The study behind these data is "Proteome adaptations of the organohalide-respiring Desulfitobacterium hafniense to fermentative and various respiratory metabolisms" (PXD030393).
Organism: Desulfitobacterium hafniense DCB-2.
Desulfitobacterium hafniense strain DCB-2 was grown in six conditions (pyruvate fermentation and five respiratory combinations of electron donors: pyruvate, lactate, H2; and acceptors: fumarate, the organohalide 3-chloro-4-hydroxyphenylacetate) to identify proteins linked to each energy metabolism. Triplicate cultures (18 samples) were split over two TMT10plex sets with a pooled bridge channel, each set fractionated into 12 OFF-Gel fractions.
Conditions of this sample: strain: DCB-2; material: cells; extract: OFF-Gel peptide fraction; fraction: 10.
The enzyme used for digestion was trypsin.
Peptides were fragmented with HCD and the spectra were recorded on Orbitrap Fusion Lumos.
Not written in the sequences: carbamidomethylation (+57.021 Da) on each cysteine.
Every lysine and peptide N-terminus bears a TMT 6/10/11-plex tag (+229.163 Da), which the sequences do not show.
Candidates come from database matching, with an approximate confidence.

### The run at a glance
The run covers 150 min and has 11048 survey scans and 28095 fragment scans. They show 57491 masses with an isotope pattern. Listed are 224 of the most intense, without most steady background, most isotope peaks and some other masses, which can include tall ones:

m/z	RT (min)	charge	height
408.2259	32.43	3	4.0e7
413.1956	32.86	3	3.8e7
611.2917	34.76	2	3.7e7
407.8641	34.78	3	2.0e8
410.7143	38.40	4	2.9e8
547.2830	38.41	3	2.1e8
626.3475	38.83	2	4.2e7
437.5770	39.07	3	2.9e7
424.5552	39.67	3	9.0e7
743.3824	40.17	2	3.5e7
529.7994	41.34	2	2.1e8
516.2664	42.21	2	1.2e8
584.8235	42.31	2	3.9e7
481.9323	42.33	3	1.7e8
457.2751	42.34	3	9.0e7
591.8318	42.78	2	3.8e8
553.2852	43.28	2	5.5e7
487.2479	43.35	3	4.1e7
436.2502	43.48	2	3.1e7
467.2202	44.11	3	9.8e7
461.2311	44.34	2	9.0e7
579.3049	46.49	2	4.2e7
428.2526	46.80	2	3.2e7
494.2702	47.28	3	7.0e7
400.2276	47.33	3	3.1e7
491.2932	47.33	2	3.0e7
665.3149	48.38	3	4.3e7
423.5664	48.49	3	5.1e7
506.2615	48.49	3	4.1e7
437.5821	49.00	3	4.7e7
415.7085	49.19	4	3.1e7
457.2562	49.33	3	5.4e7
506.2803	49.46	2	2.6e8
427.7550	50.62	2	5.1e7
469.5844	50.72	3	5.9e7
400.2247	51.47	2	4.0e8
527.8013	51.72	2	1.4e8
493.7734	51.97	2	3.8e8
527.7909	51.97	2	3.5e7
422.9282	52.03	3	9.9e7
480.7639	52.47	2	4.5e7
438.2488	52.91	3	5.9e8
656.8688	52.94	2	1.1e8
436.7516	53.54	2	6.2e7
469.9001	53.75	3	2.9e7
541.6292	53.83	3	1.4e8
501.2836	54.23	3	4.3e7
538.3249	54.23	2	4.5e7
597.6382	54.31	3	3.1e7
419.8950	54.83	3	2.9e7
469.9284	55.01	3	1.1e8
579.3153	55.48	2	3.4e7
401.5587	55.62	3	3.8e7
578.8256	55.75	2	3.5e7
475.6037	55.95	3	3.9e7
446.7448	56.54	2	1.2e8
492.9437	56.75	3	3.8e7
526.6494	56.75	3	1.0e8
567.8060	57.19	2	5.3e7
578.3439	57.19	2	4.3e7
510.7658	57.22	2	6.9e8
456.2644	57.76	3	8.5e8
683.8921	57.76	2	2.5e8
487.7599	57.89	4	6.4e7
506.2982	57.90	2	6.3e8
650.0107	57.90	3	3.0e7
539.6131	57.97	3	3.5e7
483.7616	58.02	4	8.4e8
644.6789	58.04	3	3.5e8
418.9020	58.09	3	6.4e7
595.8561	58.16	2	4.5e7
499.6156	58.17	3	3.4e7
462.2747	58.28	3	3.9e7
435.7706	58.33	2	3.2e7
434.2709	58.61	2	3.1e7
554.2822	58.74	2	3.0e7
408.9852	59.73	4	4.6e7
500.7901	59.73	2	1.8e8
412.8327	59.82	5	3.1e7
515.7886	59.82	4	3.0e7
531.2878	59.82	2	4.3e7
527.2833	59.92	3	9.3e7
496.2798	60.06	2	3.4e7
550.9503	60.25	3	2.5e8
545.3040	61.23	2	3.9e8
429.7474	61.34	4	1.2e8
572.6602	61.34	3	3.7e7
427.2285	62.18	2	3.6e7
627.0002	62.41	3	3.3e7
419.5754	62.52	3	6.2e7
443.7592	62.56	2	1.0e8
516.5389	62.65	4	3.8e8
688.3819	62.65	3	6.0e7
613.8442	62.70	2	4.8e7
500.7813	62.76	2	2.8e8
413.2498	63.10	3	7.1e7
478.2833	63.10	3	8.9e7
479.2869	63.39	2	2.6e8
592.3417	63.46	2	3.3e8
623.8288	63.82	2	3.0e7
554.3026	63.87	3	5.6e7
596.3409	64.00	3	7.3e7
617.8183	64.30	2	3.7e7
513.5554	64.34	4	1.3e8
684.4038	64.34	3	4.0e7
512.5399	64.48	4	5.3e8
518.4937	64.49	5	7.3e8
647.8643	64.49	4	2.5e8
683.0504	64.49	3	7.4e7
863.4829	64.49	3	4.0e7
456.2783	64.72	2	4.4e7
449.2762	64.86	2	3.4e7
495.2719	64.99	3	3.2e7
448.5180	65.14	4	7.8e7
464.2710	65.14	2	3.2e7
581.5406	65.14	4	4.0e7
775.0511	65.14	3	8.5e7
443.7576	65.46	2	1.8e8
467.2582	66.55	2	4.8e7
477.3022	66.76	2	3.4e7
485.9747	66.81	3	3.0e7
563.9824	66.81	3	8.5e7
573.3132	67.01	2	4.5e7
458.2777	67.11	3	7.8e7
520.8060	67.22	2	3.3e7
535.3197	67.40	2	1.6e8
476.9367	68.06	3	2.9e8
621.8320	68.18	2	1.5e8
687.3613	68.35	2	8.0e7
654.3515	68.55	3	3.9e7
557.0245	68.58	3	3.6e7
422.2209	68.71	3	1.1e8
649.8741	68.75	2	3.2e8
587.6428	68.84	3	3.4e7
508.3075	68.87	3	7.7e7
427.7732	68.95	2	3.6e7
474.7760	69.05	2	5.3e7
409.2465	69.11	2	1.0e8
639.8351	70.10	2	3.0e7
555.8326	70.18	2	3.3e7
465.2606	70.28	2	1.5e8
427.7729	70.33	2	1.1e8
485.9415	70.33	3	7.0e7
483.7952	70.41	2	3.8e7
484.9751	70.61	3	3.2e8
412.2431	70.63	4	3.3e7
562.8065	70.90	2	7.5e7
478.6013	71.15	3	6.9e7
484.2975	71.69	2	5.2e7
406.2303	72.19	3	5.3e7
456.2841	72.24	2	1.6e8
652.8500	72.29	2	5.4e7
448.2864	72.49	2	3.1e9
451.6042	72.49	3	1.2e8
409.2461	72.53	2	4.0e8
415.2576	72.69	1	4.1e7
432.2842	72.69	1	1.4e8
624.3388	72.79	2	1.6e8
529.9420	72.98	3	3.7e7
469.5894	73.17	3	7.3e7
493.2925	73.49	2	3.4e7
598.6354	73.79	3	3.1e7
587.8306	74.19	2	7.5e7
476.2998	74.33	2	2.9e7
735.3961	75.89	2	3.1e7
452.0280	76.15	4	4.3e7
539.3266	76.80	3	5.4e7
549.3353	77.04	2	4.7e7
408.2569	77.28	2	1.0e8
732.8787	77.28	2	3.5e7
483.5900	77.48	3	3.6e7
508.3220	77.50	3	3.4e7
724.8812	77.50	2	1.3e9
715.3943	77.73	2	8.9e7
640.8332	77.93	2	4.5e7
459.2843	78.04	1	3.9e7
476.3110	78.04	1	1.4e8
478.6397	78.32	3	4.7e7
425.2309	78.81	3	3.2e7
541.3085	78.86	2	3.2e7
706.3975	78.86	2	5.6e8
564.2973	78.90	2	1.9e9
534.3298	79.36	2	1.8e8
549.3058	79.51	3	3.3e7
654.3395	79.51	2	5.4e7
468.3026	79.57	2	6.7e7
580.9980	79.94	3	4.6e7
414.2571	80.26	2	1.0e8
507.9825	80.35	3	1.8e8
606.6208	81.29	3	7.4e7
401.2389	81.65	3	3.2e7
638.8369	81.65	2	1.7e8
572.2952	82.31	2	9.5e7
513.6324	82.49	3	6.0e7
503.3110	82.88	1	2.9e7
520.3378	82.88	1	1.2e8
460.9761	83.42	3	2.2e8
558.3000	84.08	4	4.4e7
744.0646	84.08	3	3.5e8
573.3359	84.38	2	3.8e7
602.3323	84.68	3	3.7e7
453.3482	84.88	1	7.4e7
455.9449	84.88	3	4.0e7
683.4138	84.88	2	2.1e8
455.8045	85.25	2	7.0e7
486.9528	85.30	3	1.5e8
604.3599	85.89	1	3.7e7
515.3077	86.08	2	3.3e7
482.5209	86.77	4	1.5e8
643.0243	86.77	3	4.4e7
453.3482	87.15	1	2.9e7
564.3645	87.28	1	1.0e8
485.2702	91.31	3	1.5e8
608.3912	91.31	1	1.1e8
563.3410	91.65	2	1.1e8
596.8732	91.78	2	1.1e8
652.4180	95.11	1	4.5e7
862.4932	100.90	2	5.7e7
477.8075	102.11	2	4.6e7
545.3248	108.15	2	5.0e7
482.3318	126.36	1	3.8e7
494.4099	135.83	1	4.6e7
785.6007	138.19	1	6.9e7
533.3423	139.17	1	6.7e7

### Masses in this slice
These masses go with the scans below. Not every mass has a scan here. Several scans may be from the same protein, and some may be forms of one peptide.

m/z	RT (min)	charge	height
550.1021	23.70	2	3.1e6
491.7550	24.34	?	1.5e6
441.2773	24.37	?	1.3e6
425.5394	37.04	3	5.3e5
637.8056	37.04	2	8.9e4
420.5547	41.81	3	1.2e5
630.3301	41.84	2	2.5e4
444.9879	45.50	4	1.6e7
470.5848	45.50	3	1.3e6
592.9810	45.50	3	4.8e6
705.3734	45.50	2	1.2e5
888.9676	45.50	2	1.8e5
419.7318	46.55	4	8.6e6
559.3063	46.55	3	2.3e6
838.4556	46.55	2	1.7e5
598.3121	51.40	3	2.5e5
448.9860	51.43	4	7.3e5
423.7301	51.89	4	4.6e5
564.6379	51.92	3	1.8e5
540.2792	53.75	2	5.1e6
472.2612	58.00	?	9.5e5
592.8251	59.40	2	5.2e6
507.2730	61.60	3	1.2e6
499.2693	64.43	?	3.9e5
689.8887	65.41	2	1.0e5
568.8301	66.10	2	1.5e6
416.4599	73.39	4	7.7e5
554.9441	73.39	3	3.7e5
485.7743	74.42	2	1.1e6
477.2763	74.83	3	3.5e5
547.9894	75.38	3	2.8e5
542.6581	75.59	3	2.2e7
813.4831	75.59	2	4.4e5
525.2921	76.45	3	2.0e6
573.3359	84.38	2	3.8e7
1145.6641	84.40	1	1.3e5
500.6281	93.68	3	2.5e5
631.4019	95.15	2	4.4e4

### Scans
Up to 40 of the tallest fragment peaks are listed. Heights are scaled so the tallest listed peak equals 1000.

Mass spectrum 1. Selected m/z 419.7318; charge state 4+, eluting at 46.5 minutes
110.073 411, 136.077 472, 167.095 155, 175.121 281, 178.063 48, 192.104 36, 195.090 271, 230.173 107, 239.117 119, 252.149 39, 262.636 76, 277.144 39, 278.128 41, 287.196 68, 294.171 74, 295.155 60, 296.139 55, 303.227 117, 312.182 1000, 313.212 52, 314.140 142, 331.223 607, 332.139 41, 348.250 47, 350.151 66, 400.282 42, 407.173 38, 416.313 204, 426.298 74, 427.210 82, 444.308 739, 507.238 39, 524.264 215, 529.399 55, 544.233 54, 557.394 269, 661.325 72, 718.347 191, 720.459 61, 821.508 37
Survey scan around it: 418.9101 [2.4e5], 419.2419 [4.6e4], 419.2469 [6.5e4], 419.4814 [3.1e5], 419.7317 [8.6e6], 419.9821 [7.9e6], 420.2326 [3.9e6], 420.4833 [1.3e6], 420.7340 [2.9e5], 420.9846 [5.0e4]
Peak identities:
175.121  y1
312.182  y2
427.210  y3
524.264  y4
262.636  y4²⁺
661.325  y5
718.347  y6
331.223  b1
444.308  b2
557.394  b3
720.459  b4
821.508  b5
294.171  y2-H2O
295.155  y2-NH3
507.238  y4-NH3
426.298  b2-H2O
303.227  a1
416.313  a2
529.399  a3
167.095  int(HG-CO)
195.090  int(HG)
239.117  int(TH)
278.128  int(THG-H2O)
296.139  int(THG)
350.151  int(HPD)
407.173  int(GHPD)
110.073  imm(H)
136.077  imm(Y)
230.173  whole tag
Candidate peptides:
  TIIYTHGHPDHR (0.99)
Source protein: Beta-lactamase domain protein (Dhaf_0271, B8G0S0)

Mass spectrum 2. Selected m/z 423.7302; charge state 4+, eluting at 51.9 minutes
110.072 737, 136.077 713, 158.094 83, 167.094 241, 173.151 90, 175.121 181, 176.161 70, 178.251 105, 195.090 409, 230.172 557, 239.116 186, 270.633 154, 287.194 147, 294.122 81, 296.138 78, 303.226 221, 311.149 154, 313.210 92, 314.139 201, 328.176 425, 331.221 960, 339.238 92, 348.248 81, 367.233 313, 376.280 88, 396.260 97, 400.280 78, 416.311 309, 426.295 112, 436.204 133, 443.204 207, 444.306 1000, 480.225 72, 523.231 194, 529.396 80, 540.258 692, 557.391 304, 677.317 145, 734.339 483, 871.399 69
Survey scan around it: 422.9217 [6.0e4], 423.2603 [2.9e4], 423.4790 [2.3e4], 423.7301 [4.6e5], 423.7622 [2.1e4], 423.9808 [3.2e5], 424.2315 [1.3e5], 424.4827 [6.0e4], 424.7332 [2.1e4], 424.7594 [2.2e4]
Against scan 1, the neutral mass is about 15.99 Da heavier. Shared peaks include that scan's b1, b2, b3 and y1. Shifted by that mass, divided by the ion's charge: scan 1's y2 to 328.176, y3 to 443.204, y4 to 540.258, y4²⁺ to 270.633, y5 to 677.317.
Peak identities:
175.121  y1
328.176  y2
443.204  y3
540.258  y4
270.633  y4²⁺
677.317  y5
734.339  y6
871.399  y7
436.204  y7²⁺
331.221  b1
444.306  b2
557.391  b3
158.094  y1-NH3
311.149  y2-NH3
523.231  y4-NH3
426.295  b2-H2O
303.226  a1
416.311  a2
529.396  a3
167.094  int(HG-CO)
195.090  int(HG)
239.116  int(TH)
296.138  int(THG)
110.072  imm(H)
136.077  imm(Y)
230.172  whole tag
Candidate peptides:
  TIIYTHGHPDH[Oxidation]R (0.90)
Source protein: Beta-lactamase domain protein (Dhaf_0271, B8G0S0)

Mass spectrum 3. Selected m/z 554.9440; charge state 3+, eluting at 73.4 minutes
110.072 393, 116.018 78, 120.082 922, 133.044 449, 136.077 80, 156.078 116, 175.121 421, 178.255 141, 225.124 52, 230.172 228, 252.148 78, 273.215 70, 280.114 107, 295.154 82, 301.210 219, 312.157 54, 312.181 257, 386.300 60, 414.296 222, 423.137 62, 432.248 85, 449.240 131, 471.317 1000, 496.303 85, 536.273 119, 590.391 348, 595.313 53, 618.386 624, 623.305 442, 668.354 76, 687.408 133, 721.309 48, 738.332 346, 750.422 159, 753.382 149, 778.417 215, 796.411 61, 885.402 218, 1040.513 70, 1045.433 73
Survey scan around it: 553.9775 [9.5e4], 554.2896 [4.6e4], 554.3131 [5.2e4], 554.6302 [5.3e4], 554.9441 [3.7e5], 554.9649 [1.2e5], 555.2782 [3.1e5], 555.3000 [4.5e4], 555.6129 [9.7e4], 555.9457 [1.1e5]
Peak identities:
175.121  y1
312.181  y2
449.240  y3
225.124  y3²⁺
536.273  y4
623.305  y5
312.157  y5²⁺
738.332  y6
885.402  y7
1045.433  y8
301.210  b1
414.296  b2
471.317  b3
618.386  b4
778.417  b5
1040.513  b7
295.154  y2-NH3
721.309  y6-NH3
273.215  a1
386.300  a2
590.391  a4
750.422  a5
423.137  int(CFD)
110.072  imm(H)
120.082  imm(F)
133.044  imm(C(cam))
230.172  whole tag
Candidate peptides:
  ALGFCFDSSHHR (0.99)
Source protein: Xylose isomerase domain protein TIM barrel (Dhaf_4027, B8FT21)

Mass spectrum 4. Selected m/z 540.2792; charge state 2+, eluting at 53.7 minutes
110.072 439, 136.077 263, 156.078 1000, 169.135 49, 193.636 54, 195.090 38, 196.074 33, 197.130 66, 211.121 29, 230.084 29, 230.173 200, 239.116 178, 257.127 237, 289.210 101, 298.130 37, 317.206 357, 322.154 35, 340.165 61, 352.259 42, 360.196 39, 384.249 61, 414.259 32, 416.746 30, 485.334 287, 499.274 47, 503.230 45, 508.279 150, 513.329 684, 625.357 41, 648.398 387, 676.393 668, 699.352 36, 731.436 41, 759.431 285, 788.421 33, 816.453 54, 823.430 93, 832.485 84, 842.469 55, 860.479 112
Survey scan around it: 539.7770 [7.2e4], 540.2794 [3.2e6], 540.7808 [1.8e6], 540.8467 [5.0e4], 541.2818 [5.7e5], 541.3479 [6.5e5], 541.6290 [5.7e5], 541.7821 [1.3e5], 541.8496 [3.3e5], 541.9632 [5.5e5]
Peak identities:
156.078  y1
257.127  y2
317.206  b1
414.259  b2
513.329  b3
676.393  b4
823.430  b5
239.116  y2-H2O
340.165  y3-CH4SO
503.230  y4-CH4SO
699.352  y6-CH4SO
759.431  b5-CH4SO
860.479  b6-CH4SO
289.210  a1
485.334  a3
648.398  a4
508.279  precursor-CH4SO²⁺
169.135  int(PV-CO)
197.130  int(PV)
360.196  int(PVY)
110.072  imm(H)
136.077  imm(Y)
230.173  whole tag
Candidate peptides:
  SPVYM[Oxidation]TH (0.99)
Source protein: Transcriptional regulator, Crp/Fnr family (Dhaf_1507, B8FP34)

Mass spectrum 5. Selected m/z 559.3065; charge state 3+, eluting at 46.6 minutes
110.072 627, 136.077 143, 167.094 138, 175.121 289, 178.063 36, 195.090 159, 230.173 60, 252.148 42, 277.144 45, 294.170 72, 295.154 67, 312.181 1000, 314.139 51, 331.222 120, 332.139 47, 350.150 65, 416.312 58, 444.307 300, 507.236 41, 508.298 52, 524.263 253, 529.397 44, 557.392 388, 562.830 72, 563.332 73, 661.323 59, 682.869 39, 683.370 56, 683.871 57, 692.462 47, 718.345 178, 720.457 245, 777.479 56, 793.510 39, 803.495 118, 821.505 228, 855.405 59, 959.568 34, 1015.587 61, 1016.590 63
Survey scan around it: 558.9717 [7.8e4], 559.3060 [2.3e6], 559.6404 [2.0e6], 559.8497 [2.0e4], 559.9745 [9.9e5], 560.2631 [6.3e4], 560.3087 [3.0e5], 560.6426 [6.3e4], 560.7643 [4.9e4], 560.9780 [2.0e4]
The same neutral mass as scan 1, in a different charge state and at about the same time. Shared peaks include scan 1's b3, b4, b5, y1, y2, y4, y5 and y6.
Peak identities:
175.121  y1
312.181  y2
524.263  y4
661.323  y5
718.345  y6
855.405  y7
331.222  b1
444.307  b2
557.392  b3
720.457  b4
821.505  b5
1015.587  b7
508.298  b7²⁺
682.869  b10²⁺
294.170  y2-H2O
295.154  y2-NH3
507.236  y4-NH3
803.495  b5-H2O
416.312  a2
529.397  a3
692.462  a4
793.510  a5
167.094  int(HG-CO)
195.090  int(HG)
350.150  int(HPD)
110.072  imm(H)
136.077  imm(Y)
230.173  whole tag
683.370  b10²⁺+i
683.871  b10²⁺+2i
1016.590  b7+i
Candidate peptides:
  TIIYTHGHPDHR (0.99)
Source protein: Beta-lactamase domain protein (Dhaf_0271, B8G0S0)

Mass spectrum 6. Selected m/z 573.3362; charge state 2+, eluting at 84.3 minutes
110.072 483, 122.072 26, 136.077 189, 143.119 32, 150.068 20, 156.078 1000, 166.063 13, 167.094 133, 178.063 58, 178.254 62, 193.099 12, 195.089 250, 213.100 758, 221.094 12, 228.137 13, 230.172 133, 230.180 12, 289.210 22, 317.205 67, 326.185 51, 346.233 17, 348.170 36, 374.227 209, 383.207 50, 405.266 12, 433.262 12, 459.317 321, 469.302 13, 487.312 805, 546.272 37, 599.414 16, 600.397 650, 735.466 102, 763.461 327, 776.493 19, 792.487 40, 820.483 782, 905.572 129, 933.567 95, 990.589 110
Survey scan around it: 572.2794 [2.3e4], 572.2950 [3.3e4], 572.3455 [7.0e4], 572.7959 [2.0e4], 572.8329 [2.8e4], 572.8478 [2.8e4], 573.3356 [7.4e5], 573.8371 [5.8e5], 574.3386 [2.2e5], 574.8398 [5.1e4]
Peak identities:
156.078  y1
213.100  y2
326.185  y3
383.207  y4
546.272  y5
317.205  b1
374.227  b2
487.312  b3
600.397  b4
763.461  b5
820.483  b6
933.567  b7
990.589  b8
195.089  y2-H2O
469.302  b3-H2O
289.210  a1
346.233  a2
459.317  a3
735.466  a5
792.487  a6
905.572  a7
193.099  int(YG-CO)
221.094  int(YG)
228.137  int(GIG)
110.072  imm(H)
136.077  imm(Y)
230.172  whole tag
Candidate peptides:
  SGLIYGIGH (0.99)
Source protein: Citrate synthase (Dhaf_0903, B8FY79)

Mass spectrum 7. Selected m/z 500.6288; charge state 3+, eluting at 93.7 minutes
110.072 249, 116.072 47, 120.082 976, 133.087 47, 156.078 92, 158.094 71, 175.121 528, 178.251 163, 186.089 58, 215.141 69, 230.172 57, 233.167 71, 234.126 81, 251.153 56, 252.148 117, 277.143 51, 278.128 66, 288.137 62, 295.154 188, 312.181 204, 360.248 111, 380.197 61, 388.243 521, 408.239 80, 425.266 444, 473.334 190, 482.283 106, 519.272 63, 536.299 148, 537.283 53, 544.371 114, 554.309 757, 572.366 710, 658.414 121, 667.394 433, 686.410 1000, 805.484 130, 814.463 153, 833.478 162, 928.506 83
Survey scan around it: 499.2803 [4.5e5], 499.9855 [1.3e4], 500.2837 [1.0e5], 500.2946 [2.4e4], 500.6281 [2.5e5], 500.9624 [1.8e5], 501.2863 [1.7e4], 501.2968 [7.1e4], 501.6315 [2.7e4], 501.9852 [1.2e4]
Peak identities:
175.121  y1
312.181  y2
425.266  y3
554.309  y4
667.394  y5
814.463  y6
928.506  y7
388.243  b2
572.366  b4
686.410  b5
833.478  b6
158.094  y1-NH3
295.154  y2-NH3
408.239  y3-NH3
536.299  y4-H2O
537.283  y4-NH3
360.248  a2
473.334  a3
544.371  a4
658.414  a5
805.484  a6
186.089  int(AN)
215.141  int(TL)
251.153  int(IH)
380.197  int(EIH)
110.072  imm(H)
120.082  imm(F)
230.172  whole tag
Candidate peptides:
  GTLANFLEIHR (0.99)
Source protein: Radical SAM domain protein (Dhaf_1782, B8FQD8)

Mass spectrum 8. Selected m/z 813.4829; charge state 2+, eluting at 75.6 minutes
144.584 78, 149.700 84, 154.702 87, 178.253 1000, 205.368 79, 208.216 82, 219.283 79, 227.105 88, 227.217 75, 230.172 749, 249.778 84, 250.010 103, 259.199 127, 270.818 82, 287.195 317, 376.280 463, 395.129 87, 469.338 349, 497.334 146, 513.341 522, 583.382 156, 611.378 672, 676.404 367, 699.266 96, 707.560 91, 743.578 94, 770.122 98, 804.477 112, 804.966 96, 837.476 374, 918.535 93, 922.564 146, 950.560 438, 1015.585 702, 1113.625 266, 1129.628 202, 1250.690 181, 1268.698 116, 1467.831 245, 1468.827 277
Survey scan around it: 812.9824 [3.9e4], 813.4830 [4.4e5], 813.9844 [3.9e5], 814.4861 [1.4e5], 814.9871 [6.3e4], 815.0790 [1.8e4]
Peak identities:
376.280  y1
513.341  y2
676.404  y3
918.535  y5
1015.585  y6
1129.628  y7
287.195  b1
497.334  b3
611.378  b4
837.476  b6
950.560  b7
1113.625  b8
1250.690  b9
259.199  a1
469.338  a3
583.382  a4
922.564  a7
804.477  precursor-H2O²⁺
804.966  precursor-NH3²⁺
227.105  int(PE)
230.172  whole tag
Candidate peptides:
  GPINPELYHK (0.99)
Source protein: Citrate synthase (Dhaf_0903, B8FY79)

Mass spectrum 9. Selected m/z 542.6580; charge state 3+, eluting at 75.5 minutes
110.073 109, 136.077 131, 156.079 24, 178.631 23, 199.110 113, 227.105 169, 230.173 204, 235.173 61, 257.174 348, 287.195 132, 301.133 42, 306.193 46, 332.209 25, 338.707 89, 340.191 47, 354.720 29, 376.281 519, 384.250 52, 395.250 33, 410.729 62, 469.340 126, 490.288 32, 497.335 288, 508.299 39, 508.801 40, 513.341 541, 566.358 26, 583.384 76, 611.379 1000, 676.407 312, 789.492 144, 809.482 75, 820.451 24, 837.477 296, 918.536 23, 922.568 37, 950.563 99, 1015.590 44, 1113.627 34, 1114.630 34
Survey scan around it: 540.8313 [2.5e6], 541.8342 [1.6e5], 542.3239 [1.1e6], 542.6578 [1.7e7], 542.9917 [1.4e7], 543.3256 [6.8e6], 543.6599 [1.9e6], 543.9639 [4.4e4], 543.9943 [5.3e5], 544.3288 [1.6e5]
The same neutral mass as scan 8, in a different charge state and at about the same time. The peaks in common include that scan's b6, b7, b8, y1, y2, y3, y5 and y6.
Peak identities:
376.281  y1
513.341  y2
257.174  y2²⁺
676.407  y3
338.707  y3²⁺
789.492  y4
395.250  y4²⁺
918.536  y5
1015.590  y6
508.299  y6²⁺
287.195  b1
384.250  b2
497.335  b3
611.379  b4
837.477  b6
950.563  b7
1113.627  b8
820.451  b6-NH3
469.340  a3
583.384  a4
809.482  a6
922.568  a7
199.110  int(PE-CO)
227.105  int(PE)
301.133  int(YH)
340.191  int(PEL)
110.073  imm(H)
136.077  imm(Y)
230.173  whole tag
508.801  y6²⁺+i
1114.630  b8+i
Candidate peptides:
  GPINPELYHK (0.99)
Source protein: Citrate synthase (Dhaf_0903, B8FY79)

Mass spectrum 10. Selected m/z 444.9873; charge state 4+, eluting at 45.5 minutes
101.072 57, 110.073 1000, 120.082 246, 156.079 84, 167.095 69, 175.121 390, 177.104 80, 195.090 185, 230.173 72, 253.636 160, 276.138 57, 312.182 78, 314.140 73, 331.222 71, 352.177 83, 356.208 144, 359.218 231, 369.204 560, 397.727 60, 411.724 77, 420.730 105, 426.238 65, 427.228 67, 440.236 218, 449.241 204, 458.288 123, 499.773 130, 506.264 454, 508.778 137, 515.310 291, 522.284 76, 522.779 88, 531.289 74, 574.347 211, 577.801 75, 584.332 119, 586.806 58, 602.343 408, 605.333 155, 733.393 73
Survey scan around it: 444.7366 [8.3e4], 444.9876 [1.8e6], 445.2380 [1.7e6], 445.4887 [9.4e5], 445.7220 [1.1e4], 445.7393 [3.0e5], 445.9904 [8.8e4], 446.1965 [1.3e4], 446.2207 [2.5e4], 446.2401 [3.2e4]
Peak identities:
175.121  y1
312.182  y2
369.204  y3
506.264  y4
253.636  y4²⁺
605.333  y5
733.393  y6
359.218  b1
458.288  b2
515.310  b3
602.343  b4
420.730  b6²⁺
449.241  b7²⁺
522.779  b8²⁺
586.806  b9²⁺
352.177  y3-NH3
584.332  b4-H2O
411.724  b6-H2O²⁺
440.236  b7-H2O²⁺
577.801  b9-H2O²⁺
331.222  a1
574.347  a4
167.095  int(HG-CO)
195.090  int(HG)
276.138  int(FQ)
101.072  imm(Q)
110.073  imm(H)
120.082  imm(F)
230.173  whole tag
Candidate peptides:
  EVGSHTGFQVHGHR (0.99)
Source protein: Ferric uptake regulator, Fur family (Dhaf_4078, B8FT71)

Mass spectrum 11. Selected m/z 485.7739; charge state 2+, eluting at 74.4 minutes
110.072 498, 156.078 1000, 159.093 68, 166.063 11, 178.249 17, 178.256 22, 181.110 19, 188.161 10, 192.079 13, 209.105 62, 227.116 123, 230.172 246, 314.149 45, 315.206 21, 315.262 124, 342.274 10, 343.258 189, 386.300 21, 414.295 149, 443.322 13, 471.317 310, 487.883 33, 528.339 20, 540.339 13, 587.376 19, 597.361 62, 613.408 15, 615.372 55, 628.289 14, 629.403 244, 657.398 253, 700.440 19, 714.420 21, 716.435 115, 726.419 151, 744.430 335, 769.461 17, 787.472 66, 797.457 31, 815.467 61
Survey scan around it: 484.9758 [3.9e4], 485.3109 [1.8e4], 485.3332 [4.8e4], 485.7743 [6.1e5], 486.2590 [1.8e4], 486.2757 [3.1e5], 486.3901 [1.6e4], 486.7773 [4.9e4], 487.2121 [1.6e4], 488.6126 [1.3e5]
Peak identities:
156.078  y1
227.116  y2
314.149  y3
628.289  y6
343.258  b1
414.295  b2
471.317  b3
657.398  b4
744.430  b5
815.467  b6
209.105  y2-H2O
726.419  b5-H2O
797.457  b6-H2O
315.262  a1
386.300  a2
443.322  a3
629.403  a4
716.435  a5
787.472  a6
110.072  imm(H)
159.093  imm(W)
230.172  whole tag
Candidate peptides:
  IAGWSAH (0.99)
Source protein: Citrate synthase (Dhaf_0903, B8FY79)

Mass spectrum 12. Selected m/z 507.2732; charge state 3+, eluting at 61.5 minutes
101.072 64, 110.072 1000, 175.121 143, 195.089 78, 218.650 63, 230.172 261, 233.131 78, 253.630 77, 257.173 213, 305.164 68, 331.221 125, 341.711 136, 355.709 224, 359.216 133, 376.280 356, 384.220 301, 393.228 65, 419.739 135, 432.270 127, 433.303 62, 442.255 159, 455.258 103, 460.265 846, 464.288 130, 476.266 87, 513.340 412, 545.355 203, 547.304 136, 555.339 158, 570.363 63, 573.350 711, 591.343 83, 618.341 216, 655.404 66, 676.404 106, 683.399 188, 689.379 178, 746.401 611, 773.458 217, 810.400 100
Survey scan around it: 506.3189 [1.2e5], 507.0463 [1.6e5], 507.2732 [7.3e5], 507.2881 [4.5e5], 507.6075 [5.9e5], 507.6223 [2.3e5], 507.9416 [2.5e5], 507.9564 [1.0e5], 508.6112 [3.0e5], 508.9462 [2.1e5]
Peak identities:
175.121  y1
393.228  y3
810.400  y8
331.221  b1
460.265  b2
573.350  b3
355.709  b4²⁺
384.220  b5²⁺
419.739  b6²⁺
455.258  b7²⁺
305.164  y2-NH3
476.266  y4-CH4SO
547.304  y5-CH4SO
618.341  y6-CH4SO
689.379  y7-CH4SO
746.401  y8-CH4SO
442.255  b2-H2O
555.339  b3-H2O
432.270  a2
545.355  a3
195.089  int(HG)
110.072  imm(H)
230.172  whole tag
Candidate peptides:
  TEIHGAAAM[Oxidation]AFR (0.99)
Source protein: Transposase IS1634 family protein (Dhaf_1448, B8FNX6)

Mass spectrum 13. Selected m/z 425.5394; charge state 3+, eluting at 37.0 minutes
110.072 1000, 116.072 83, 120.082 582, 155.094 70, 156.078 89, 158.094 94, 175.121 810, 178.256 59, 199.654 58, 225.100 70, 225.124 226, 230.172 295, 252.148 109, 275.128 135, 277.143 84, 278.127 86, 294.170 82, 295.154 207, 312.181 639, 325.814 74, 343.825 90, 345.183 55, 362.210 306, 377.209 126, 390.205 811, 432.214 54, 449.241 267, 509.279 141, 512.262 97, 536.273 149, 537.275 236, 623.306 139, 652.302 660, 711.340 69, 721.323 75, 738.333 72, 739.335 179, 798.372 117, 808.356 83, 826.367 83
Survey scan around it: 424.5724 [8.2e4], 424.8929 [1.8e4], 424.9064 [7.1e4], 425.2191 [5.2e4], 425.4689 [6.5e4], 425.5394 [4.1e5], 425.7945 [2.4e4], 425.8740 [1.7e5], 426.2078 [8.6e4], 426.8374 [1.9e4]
Relative to scan 3, this peptide measures about 388.21 Da lighter. The peaks in common include scan 3's y1, y2, y3, y3²⁺, y4, y5 and y6. Shifted by that mass: scan 3's b5 to 390.205 (b1 here), b7 to 652.302 (b3 here).
Peak identities:
175.121  y1
312.181  y2
449.241  y3
225.124  y3²⁺
536.273  y4
623.306  y5
738.333  y6
390.205  b1
537.275  b2
652.302  b3
739.335  b4
826.367  b5
158.094  y1-NH3
294.170  y2-H2O
295.154  y2-NH3
432.214  y3-NH3
721.323  b4-H2O
808.356  b5-H2O
362.210  a1
509.279  a2
711.340  a4
798.372  a5
225.100  int(SH)
275.128  int(HH)
110.072  imm(H)
120.082  imm(F)
230.172  whole tag
Candidate peptides:
  CFDSSHHR (0.99)
Source protein: Xylose isomerase domain protein TIM barrel (Dhaf_4027, B8FT21)

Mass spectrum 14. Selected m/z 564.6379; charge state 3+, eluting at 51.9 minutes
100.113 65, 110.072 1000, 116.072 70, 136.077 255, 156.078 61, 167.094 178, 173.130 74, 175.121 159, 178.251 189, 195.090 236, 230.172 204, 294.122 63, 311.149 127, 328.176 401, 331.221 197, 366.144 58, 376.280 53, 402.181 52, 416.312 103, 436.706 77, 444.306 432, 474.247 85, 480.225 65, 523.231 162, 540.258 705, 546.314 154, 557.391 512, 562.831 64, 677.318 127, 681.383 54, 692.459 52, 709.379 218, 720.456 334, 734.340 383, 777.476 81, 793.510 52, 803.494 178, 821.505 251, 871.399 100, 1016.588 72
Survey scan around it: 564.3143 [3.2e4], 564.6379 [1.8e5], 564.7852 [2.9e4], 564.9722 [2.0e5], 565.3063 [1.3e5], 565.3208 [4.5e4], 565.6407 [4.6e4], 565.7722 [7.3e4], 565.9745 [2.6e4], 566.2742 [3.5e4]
Same neutral mass as scan 2, at another charge and at about the same time. The peaks in common include scan 2's b2, b3, y1, y2, y4, y5, y6 and y7.
Peak identities:
175.121  y1
328.176  y2
540.258  y4
677.318  y5
734.340  y6
871.399  y7
331.221  b1
444.306  b2
557.391  b3
720.456  b4
821.505  b5
311.149  y2-NH3
156.078  y2-NH3²⁺
523.231  y4-NH3
803.494  b5-H2O
416.312  a2
692.459  a4
793.510  a5
167.094  int(HG-CO)
195.090  int(HG)
366.144  int(PDH[Oxidation])
402.181  int(YTH)
110.072  imm(H)
136.077  imm(Y)
230.172  whole tag
Candidate peptides:
  TIIYTHGHPDH[Oxidation]R (0.90)
Source protein: Beta-lactamase domain protein (Dhaf_0271, B8G0S0)

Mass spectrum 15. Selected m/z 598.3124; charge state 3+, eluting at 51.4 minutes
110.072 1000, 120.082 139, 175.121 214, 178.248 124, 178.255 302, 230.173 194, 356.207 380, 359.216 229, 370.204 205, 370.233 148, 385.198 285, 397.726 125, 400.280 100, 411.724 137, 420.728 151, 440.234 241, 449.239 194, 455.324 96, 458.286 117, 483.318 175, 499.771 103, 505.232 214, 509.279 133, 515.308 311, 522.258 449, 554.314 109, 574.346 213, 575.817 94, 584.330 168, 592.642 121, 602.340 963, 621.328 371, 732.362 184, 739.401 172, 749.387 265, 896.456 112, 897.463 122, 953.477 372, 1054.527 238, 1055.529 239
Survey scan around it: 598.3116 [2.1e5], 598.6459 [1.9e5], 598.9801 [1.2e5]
Compared with scan 10, this peptide measures about 16.00 Da heavier. Recurring here: scan 10's b1, b2, b3, b4, b6²⁺, b7²⁺ and y1. Shifted by that mass: that scan's y3 to 385.198, y4 to 522.258, y5 to 621.328, y6 to 749.387.
Peak identities:
175.121  y1
385.198  y3
522.258  y4
621.328  y5
749.387  y6
896.456  y7
953.477  y8
1054.527  y9
359.216  b1
458.286  b2
515.308  b3
602.340  b4
739.401  b5
370.204  b5²⁺
420.728  b6²⁺
897.463  b7
449.239  b7²⁺
505.232  y4-NH3
732.362  y6-NH3
584.330  b4-H2O
411.724  b6-H2O²⁺
440.234  b7-H2O²⁺
574.346  a4
592.642  precursor-NH3³⁺
110.072  imm(H)
120.082  imm(F)
230.173  whole tag
1055.529  y9+i
Candidate peptides:
  EVGSHTGFQVHGH[Oxidation]R (0.70)
  something else (0.30)
Source protein: Ferric uptake regulator, Fur family (Dhaf_4078, B8FT71), if the peptide is right

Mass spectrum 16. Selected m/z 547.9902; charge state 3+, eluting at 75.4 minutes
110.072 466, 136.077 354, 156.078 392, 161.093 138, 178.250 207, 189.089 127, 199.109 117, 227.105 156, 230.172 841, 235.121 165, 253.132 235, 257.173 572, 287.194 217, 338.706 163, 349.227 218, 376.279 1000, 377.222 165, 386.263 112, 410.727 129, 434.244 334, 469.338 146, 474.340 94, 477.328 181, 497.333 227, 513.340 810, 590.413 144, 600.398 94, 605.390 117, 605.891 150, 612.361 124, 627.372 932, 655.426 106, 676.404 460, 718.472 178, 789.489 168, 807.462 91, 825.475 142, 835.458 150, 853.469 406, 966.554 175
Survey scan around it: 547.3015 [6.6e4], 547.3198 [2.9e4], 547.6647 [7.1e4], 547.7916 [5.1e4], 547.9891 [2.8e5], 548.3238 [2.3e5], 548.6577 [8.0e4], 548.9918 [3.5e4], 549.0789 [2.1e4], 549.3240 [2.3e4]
Peak identities:
376.279  y1
513.340  y2
257.173  y2²⁺
676.404  y3
338.706  y3²⁺
789.489  y4
287.194  b1
627.372  b4
853.469  b6
966.554  b7
835.458  b6-H2O
825.475  a6
199.109  int(PE-CO)
227.105  int(PE)
110.072  imm(H)
136.077  imm(Y)
230.172  whole tag
Candidate peptides:
  GP[Oxidation]INPELYHK (0.35)
  GPINP[Oxidation]ELYHK (0.10)
  something else (0.55)
Too few site-determining ions to place the modification firmly.
Source protein: Citrate synthase (Dhaf_0903, B8FY79), if the peptide is right

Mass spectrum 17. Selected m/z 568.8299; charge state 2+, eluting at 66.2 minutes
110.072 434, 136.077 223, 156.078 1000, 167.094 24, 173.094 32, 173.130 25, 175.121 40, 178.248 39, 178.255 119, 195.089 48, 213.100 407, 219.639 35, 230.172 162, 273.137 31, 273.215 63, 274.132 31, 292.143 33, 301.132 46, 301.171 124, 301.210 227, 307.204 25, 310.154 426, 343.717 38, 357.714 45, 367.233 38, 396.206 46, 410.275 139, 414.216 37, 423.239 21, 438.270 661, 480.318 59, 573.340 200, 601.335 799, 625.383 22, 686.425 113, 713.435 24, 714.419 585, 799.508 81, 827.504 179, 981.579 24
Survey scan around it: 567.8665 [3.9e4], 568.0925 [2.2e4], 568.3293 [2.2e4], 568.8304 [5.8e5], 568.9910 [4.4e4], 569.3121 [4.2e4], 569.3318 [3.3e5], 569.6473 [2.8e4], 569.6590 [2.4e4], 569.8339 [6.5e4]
Peak identities:
156.078  y1
213.100  y2
310.154  y3
423.239  y4
301.210  b1
438.270  b2
601.335  b3
714.419  b4
357.714  b4²⁺
827.504  b5
981.579  b7
195.089  y2-H2O
292.143  y3-H2O
273.215  a1
410.275  a2
573.340  a3
686.425  a4
799.508  a5
273.137  int(HY-CO)
301.132  int(HY)
414.216  int(HYL)
110.072  imm(H)
136.077  imm(Y)
230.172  whole tag
Candidate peptides:
  AHYLLPGH (0.99)
Source protein: Beta-lactamase domain protein (Dhaf_0271, B8G0S0)

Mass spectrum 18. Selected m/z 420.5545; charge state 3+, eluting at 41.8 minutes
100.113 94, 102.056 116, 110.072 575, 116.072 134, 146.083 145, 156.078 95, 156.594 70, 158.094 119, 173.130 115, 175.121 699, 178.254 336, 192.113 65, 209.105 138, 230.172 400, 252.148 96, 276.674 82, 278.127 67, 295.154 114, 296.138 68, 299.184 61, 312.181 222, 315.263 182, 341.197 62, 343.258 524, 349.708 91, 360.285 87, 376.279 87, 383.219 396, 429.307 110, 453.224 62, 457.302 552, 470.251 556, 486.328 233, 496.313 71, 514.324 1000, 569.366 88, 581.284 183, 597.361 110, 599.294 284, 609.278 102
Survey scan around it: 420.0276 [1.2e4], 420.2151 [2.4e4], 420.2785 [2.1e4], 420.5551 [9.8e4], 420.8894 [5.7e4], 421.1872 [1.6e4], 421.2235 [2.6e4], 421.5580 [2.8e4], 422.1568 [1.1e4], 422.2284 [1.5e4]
Peak identities:
175.121  y1
312.181  y2
156.594  y2²⁺
383.219  y3
192.113  y3²⁺
470.251  y4
599.294  y5
343.258  b1
457.302  b2
514.324  b3
158.094  y1-NH3
295.154  y2-NH3
453.224  y4-NH3
581.284  y5-H2O
496.313  b3-H2O
597.361  b4-CH4SO
315.263  a1
429.307  a2
486.328  a3
209.105  int(AH)
278.127  int(SAH-H2O)
296.138  int(SAH)
102.056  imm(E)
110.072  imm(H)
230.172  whole tag
Candidate peptides:
  LNGM[Oxidation]ESAHR (0.99)
Source protein: Beta-galactosidase/beta-glucuronidase-like protein (Dhaf_4077, B8FT70)

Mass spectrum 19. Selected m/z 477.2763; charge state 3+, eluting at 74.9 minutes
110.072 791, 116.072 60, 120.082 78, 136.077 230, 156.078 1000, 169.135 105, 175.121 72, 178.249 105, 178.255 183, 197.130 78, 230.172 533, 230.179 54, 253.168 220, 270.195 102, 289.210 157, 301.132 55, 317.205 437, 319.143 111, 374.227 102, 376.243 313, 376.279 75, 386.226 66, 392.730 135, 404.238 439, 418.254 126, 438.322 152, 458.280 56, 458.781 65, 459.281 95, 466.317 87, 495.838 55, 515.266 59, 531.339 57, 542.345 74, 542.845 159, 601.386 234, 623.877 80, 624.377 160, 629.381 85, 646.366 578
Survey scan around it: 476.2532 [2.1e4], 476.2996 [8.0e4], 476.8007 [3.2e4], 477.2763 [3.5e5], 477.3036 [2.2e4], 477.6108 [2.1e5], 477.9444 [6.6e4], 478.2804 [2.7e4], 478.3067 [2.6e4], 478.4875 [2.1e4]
Peak identities:
156.078  y1
319.143  y2
515.266  y4
392.730  y6²⁺
317.205  b1
418.254  b2
531.339  b3
646.366  b4
458.280  b6²⁺
301.132  y2-H2O
289.210  a1
169.135  int(PV-CO)
197.130  int(PV)
270.195  int(LR)
466.317  int(LRPV)
110.072  imm(H)
136.077  imm(Y)
230.172  whole tag
458.781  b6²⁺+i
Candidate peptides:
  STLDLRPVYH (0.99)
Source protein: Transposase IS1634 family protein (Dhaf_1448, B8FNX6)

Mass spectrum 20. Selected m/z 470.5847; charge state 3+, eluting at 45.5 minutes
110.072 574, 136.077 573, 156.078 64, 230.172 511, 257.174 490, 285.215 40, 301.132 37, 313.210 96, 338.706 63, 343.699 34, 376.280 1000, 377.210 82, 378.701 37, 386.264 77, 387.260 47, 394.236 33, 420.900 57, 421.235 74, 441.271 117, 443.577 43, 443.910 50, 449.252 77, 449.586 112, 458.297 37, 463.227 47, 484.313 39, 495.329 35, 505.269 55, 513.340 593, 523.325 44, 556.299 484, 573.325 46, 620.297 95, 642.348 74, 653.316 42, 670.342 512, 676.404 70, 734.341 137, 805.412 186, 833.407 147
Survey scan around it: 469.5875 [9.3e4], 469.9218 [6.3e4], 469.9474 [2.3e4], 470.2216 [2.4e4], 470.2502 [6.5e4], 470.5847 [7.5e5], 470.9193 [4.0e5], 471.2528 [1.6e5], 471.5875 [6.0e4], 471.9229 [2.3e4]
Peak identities:
376.280  y1
513.340  y2
257.174  y2²⁺
676.404  y3
338.706  y3²⁺
377.210  b1
505.269  b2
620.297  b3
734.341  b4
495.329  y2-H2O
441.271  b2-CH4SO
556.299  b3-CH4SO
670.342  b4-CH4SO
833.407  b5-CH4SO
449.252  precursor-CH4SO³⁺
301.132  int(YH)
110.072  imm(H)
136.077  imm(Y)
230.172  whole tag
449.586  precursor-CH4SO³⁺+i
Candidate peptides:
  M[Oxidation]QDNYHK (0.99)
Source protein: Transposase IS1634 family protein (Dhaf_1448, B8FNX6)

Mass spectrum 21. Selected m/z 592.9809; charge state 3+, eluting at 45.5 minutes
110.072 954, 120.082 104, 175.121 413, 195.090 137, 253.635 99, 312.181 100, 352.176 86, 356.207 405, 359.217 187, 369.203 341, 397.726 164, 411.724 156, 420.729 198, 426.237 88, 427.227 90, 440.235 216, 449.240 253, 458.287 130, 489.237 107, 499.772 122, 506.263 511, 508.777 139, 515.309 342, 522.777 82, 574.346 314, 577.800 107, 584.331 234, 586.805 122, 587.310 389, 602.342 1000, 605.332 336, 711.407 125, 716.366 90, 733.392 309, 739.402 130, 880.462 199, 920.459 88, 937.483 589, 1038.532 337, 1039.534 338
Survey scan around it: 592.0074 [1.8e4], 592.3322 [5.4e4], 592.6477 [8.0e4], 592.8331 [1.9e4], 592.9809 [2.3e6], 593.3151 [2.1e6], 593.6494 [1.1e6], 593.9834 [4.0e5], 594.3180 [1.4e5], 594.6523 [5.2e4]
Same neutral mass as scan 10, in a different charge state and at about the same time. Shared peaks include scan 10's b9²⁺, y1, y2, y3, y4, y4²⁺, y5 and y6.
Peak identities:
175.121  y1
312.181  y2
369.203  y3
506.263  y4
253.635  y4²⁺
605.332  y5
733.392  y6
880.462  y7
937.483  y8
1038.532  y9
359.217  b1
458.287  b2
515.309  b3
602.342  b4
739.402  b5
420.729  b6²⁺
449.240  b7²⁺
522.777  b8²⁺
586.805  b9²⁺
352.176  y3-NH3
489.237  y4-NH3
716.366  y6-NH3
920.459  y8-NH3
584.331  b4-H2O
411.724  b6-H2O²⁺
440.235  b7-H2O²⁺
577.800  b9-H2O²⁺
574.346  a4
711.407  a5
587.310  precursor-NH3³⁺
195.090  int(HG)
110.072  imm(H)
120.082  imm(F)
1039.534  y9+i
Candidate peptides:
  EVGSHTGFQVHGHR (0.99)
Source protein: Ferric uptake regulator, Fur family (Dhaf_4078, B8FT71)

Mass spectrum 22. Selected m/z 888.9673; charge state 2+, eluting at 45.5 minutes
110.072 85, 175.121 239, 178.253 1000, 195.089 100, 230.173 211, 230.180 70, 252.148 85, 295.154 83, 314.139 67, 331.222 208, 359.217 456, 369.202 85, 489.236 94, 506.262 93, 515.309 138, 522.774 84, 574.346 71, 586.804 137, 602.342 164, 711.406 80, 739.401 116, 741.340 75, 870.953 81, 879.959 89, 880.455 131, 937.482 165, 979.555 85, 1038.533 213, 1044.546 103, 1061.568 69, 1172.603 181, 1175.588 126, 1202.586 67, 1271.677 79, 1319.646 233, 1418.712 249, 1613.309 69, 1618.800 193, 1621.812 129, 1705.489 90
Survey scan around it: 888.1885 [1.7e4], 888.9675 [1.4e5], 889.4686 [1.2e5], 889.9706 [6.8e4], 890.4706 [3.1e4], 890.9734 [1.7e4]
The same neutral mass as scan 10, at another charge and at about the same time. The peaks in common include that scan's b1, b3, b4, b8²⁺, b9²⁺, y1, y3 and y4.
Peak identities:
175.121  y1
369.202  y3
506.262  y4
880.455  y7
937.482  y8
1038.533  y9
1175.588  y10
1319.646  y12
1418.712  y13
359.217  b1
515.309  b3
602.342  b4
739.401  b5
1044.546  b8
522.774  b8²⁺
1172.603  b9
586.804  b9²⁺
1271.677  b10
295.154  y2-NH3
489.236  y4-NH3
331.222  a1
574.346  a4
711.406  a5
879.959  precursor-H2O²⁺
195.089  int(HG)
110.072  imm(H)
230.173  whole tag
Candidate peptides:
  EVGSHTGFQVHGHR (0.99)
Source protein: Ferric uptake regulator, Fur family (Dhaf_4078, B8FT71)

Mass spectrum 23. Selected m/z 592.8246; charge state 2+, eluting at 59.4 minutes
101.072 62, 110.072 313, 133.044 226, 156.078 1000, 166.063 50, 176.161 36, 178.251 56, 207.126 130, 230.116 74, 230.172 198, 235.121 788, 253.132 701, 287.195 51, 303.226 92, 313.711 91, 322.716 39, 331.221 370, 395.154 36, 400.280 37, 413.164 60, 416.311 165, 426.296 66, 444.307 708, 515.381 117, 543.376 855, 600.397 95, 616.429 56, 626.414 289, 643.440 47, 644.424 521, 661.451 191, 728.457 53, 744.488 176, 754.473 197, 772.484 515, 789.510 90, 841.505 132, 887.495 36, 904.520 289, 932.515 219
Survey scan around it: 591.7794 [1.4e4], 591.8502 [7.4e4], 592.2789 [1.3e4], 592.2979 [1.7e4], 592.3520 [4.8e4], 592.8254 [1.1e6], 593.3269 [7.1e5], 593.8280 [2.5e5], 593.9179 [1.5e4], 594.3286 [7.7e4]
Peak identities:
156.078  y1
253.132  y2
413.164  y3
331.221  b1
444.307  b2
543.376  b3
644.424  b4
772.484  b5
932.515  b6
235.121  y2-H2O
395.154  y3-H2O
426.296  b2-H2O
626.414  b4-H2O
754.473  b5-H2O
303.226  a1
416.311  a2
515.381  a3
616.429  a4
744.488  a5
904.520  a6
230.116  int(TQ)
101.072  imm(Q)
110.072  imm(H)
133.044  imm(C(cam))
230.172  whole tag
Candidate peptides:
  TIVTQCPH (0.99)
Source protein: 4Fe-4S ferredoxin-type domain-containing protein (Dhaf_2860, B8FXG4)

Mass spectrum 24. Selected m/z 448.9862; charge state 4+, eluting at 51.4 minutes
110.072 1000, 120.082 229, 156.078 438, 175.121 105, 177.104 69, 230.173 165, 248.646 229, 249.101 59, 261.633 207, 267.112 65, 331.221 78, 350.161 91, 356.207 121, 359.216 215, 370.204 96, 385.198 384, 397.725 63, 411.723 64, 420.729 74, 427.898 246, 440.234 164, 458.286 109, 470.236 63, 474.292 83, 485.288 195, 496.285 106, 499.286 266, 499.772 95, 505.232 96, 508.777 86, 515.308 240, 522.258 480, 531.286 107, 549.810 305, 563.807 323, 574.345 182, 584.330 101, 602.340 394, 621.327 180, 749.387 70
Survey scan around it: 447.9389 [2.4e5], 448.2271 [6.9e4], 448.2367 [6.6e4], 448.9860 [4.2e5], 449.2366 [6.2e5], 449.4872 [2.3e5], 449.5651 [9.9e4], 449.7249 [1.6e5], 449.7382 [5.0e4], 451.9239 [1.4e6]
Relative to scan 21, the neutral mass is about 15.99 Da heavier. The peaks in common include scan 21's b1, b2, b3, b4, b6²⁺ and y1. Shifted by that mass, divided by the ion's charge: scan 21's y3 to 385.198, y4 to 522.258, y4²⁺ to 261.633, y5 to 621.327, y6 to 749.387.
Peak identities:
175.121  y1
385.198  y3
522.258  y4
261.633  y4²⁺
621.327  y5
749.387  y6
359.216  b1
458.286  b2
515.308  b3
602.340  b4
370.204  b5²⁺
420.729  b6²⁺
156.078  y2-NH3²⁺
505.232  y4-NH3
584.330  b4-H2O
411.723  b6-H2O²⁺
440.234  b7-H2O²⁺
331.221  a1
574.345  a4
110.072  imm(H)
120.082  imm(F)
230.173  whole tag
Candidate peptides:
  EVGSHTGFQVHGH[Oxidation]R (0.70)
  something else (0.30)
Source protein: Ferric uptake regulator, Fur family (Dhaf_4078, B8FT71), if the peptide is right

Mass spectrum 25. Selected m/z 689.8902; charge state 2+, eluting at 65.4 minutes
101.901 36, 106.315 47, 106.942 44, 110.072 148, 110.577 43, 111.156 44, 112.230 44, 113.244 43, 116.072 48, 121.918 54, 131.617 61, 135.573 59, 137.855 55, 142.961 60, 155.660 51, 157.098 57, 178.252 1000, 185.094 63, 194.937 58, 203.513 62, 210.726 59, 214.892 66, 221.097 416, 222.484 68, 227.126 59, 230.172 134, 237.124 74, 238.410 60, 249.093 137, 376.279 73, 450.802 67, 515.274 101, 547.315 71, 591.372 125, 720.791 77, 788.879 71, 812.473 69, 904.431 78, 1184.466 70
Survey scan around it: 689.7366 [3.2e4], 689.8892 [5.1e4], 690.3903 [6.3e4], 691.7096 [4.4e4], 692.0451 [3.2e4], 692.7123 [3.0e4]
Peak identities: none made
Candidate peptides: no confident match

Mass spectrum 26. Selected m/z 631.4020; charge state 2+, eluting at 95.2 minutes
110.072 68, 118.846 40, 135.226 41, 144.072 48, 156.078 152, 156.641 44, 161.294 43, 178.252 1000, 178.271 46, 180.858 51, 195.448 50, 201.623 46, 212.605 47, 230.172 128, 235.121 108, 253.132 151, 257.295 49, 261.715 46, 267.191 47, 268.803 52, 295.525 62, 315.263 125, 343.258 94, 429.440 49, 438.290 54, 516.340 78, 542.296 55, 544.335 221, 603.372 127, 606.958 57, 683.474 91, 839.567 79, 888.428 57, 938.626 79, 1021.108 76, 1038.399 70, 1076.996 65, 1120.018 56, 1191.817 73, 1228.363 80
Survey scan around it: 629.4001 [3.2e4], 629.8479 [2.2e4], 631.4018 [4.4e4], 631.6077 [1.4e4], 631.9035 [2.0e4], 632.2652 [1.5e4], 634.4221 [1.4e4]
Peak identities:
156.078  y1
253.132  y2
343.258  b1
683.474  b4
839.567  b6
938.626  b7
235.121  y2-H2O
315.263  a1
110.072  imm(H)
230.172  whole tag
Candidate peptides:
  LLQVGVVAPH (0.99)
Source protein: Beta-galactosidase/beta-glucuronidase-like protein (Dhaf_4077, B8FT70)

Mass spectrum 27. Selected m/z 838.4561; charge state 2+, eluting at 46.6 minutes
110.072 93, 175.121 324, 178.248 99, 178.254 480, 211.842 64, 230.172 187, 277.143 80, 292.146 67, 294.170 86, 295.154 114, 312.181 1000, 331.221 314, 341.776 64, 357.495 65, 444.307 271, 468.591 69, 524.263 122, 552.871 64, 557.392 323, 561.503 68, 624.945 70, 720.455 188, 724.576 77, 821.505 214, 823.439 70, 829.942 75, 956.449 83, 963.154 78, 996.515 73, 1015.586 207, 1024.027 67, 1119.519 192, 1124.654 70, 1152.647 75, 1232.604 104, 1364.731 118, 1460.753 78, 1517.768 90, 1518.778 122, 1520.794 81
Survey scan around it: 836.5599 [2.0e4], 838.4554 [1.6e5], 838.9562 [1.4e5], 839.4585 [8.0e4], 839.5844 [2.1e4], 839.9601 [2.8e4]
The same neutral mass as scan 5, in a different charge state and at about the same time. Recurring here: that scan's b2, b3, b4, b5, b7, y1, y2 and y4.
Peak identities:
175.121  y1
312.181  y2
524.263  y4
956.449  y8
1119.519  y9
1232.604  y10
331.221  b1
444.307  b2
557.392  b3
720.455  b4
821.505  b5
1015.586  b7
1152.647  b8
1364.731  b10
294.170  y2-H2O
295.154  y2-NH3
1124.654  a8
829.942  precursor-NH3²⁺
110.072  imm(H)
230.172  whole tag
Candidate peptides:
  TIIYTHGHPDHR (0.99)
Source protein: Beta-lactamase domain protein (Dhaf_0271, B8G0S0)

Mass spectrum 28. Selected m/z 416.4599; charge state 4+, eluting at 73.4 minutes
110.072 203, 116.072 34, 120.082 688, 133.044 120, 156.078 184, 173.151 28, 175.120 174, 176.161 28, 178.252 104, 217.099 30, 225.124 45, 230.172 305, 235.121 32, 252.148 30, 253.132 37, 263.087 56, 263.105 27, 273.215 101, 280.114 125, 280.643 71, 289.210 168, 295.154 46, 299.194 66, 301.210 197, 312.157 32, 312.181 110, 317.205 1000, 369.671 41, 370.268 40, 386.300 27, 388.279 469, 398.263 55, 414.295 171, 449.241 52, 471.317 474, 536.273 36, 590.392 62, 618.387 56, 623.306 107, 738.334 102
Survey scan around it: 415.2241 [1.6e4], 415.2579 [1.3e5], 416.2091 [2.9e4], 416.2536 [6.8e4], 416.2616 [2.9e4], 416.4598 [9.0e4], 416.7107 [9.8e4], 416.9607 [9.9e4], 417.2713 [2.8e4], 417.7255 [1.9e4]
The same neutral mass as scan 3, in a different charge state and at about the same time. Recurring here: that scan's y1, y2, y3, y3²⁺, y4, y5, y5²⁺ and y6.
Peak identities:
175.120  y1
312.181  y2
449.241  y3
225.124  y3²⁺
536.273  y4
623.306  y5
312.157  y5²⁺
738.334  y6
369.671  y6²⁺
301.210  b1
414.295  b2
471.317  b3
618.387  b4
295.154  y2-NH3
273.215  a1
386.300  a2
590.392  a4
263.105  int(FD)
110.072  imm(H)
120.082  imm(F)
133.044  imm(C(cam))
230.172  whole tag
Candidate peptides:
  ALGFCFDSSHHR (0.99)
Source protein: Xylose isomerase domain protein TIM barrel (Dhaf_4027, B8FT21)

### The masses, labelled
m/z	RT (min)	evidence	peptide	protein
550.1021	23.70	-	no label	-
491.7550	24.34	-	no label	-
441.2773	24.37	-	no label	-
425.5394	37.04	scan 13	CFDSSHHR	Xylose isomerase domain protein TIM barrel (B8FT21)
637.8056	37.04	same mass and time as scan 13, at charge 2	CFDSSHHR	Xylose isomerase domain protein TIM barrel (B8FT21)
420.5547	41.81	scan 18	LNGM[Oxidation]ESAHR	Beta-galactosidase/beta-glucuronidase-like protein (B8FT70)
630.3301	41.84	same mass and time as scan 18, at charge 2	LNGM[Oxidation]ESAHR	Beta-galactosidase/beta-glucuronidase-like protein (B8FT70)
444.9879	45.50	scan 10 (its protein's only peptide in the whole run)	EVGSHTGFQVHGHR	Ferric uptake regulator, Fur family (B8FT71) (rests on one peptide)
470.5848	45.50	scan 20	M[Oxidation]QDNYHK	Transposase IS1634 family protein (B8FNX6)
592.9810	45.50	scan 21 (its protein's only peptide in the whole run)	EVGSHTGFQVHGHR	Ferric uptake regulator, Fur family (B8FT71) (rests on one peptide)
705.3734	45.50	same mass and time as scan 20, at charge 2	M[Oxidation]QDNYHK	Transposase IS1634 family protein (B8FNX6)
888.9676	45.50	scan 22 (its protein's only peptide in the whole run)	EVGSHTGFQVHGHR	Ferric uptake regulator, Fur family (B8FT71) (rests on one peptide)
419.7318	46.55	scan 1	TIIYTHGHPDHR	Beta-lactamase domain protein (B8G0S0)
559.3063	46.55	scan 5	TIIYTHGHPDHR	Beta-lactamase domain protein (B8G0S0)
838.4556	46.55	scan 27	TIIYTHGHPDHR	Beta-lactamase domain protein (B8G0S0)
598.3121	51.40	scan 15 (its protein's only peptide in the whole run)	EVGSHTGFQVHGH[Oxidation]R (uncertain)	Ferric uptake regulator, Fur family (B8FT71), if the peptide is right (rests on one peptide)
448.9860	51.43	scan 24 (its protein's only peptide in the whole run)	EVGSHTGFQVHGH[Oxidation]R (uncertain)	Ferric uptake regulator, Fur family (B8FT71), if the peptide is right (rests on one peptide)
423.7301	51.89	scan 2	TIIYTHGHPDH[Oxidation]R	Beta-lactamase domain protein (B8G0S0)
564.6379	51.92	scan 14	TIIYTHGHPDH[Oxidation]R	Beta-lactamase domain protein (B8G0S0)
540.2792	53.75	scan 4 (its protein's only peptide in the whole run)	SPVYM[Oxidation]TH	Transcriptional regulator, Crp/Fnr family (B8FP34) (rests on one peptide)
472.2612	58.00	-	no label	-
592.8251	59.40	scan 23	TIVTQCPH	4Fe-4S ferredoxin-type domain-containing protein (B8FXG4)
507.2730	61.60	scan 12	TEIHGAAAM[Oxidation]AFR	Transposase IS1634 family protein (B8FNX6)
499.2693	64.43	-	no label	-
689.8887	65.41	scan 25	no label	-
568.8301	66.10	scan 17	AHYLLPGH	Beta-lactamase domain protein (B8G0S0)
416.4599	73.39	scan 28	ALGFCFDSSHHR	Xylose isomerase domain protein TIM barrel (B8FT21)
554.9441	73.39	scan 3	ALGFCFDSSHHR	Xylose isomerase domain protein TIM barrel (B8FT21)
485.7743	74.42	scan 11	IAGWSAH	Citrate synthase (B8FY79)
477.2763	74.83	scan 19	STLDLRPVYH	Transposase IS1634 family protein (B8FNX6)
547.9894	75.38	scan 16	GP[Oxidation]INPELYHK (only a guess)	Citrate synthase (B8FY79), if the peptide is right
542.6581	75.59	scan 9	GPINPELYHK	Citrate synthase (B8FY79)
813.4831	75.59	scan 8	GPINPELYHK	Citrate synthase (B8FY79)
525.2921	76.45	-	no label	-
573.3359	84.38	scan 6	SGLIYGIGH	Citrate synthase (B8FY79)
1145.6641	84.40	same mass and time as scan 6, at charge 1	SGLIYGIGH	Citrate synthase (B8FY79)
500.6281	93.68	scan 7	GTLANFLEIHR	Radical SAM domain protein (B8FQD8)
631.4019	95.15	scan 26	LLQVGVVAPH	Beta-galactosidase/beta-glucuronidase-like protein (B8FT70)

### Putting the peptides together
- Scans 1, 2, 5, 14, 17 and 27: 2 peptides of Beta-lactamase domain protein (Dhaf_0271, B8G0S0). These scans cover residues 79-90 and 243-250 of its 425 residues.
- Scans 3, 13 and 28: 2 peptides of Xylose isomerase domain protein TIM barrel (Dhaf_4027, B8FT21). These scans cover residues 163-174 of its 275 residues.
- Scans 6, 8, 9 and 11: 3 peptides of Citrate synthase (Dhaf_0903, B8FY79). These scans cover residues 25-34, 325-333 and 418-424 of its 455 residues. Scan 16 may belong here too.
- Scans 12, 19 and 20: 3 peptides of Transposase IS1634 family protein (Dhaf_1448, B8FNX6). These scans cover residues 431-440, 502-513 and 526-532 of its 532 residues.
- Scans 18 and 26: 2 peptides of Beta-galactosidase/beta-glucuronidase-like protein (Dhaf_4077, B8FT70). These scans cover residues 124-132 and 587-596 of its 707 residues.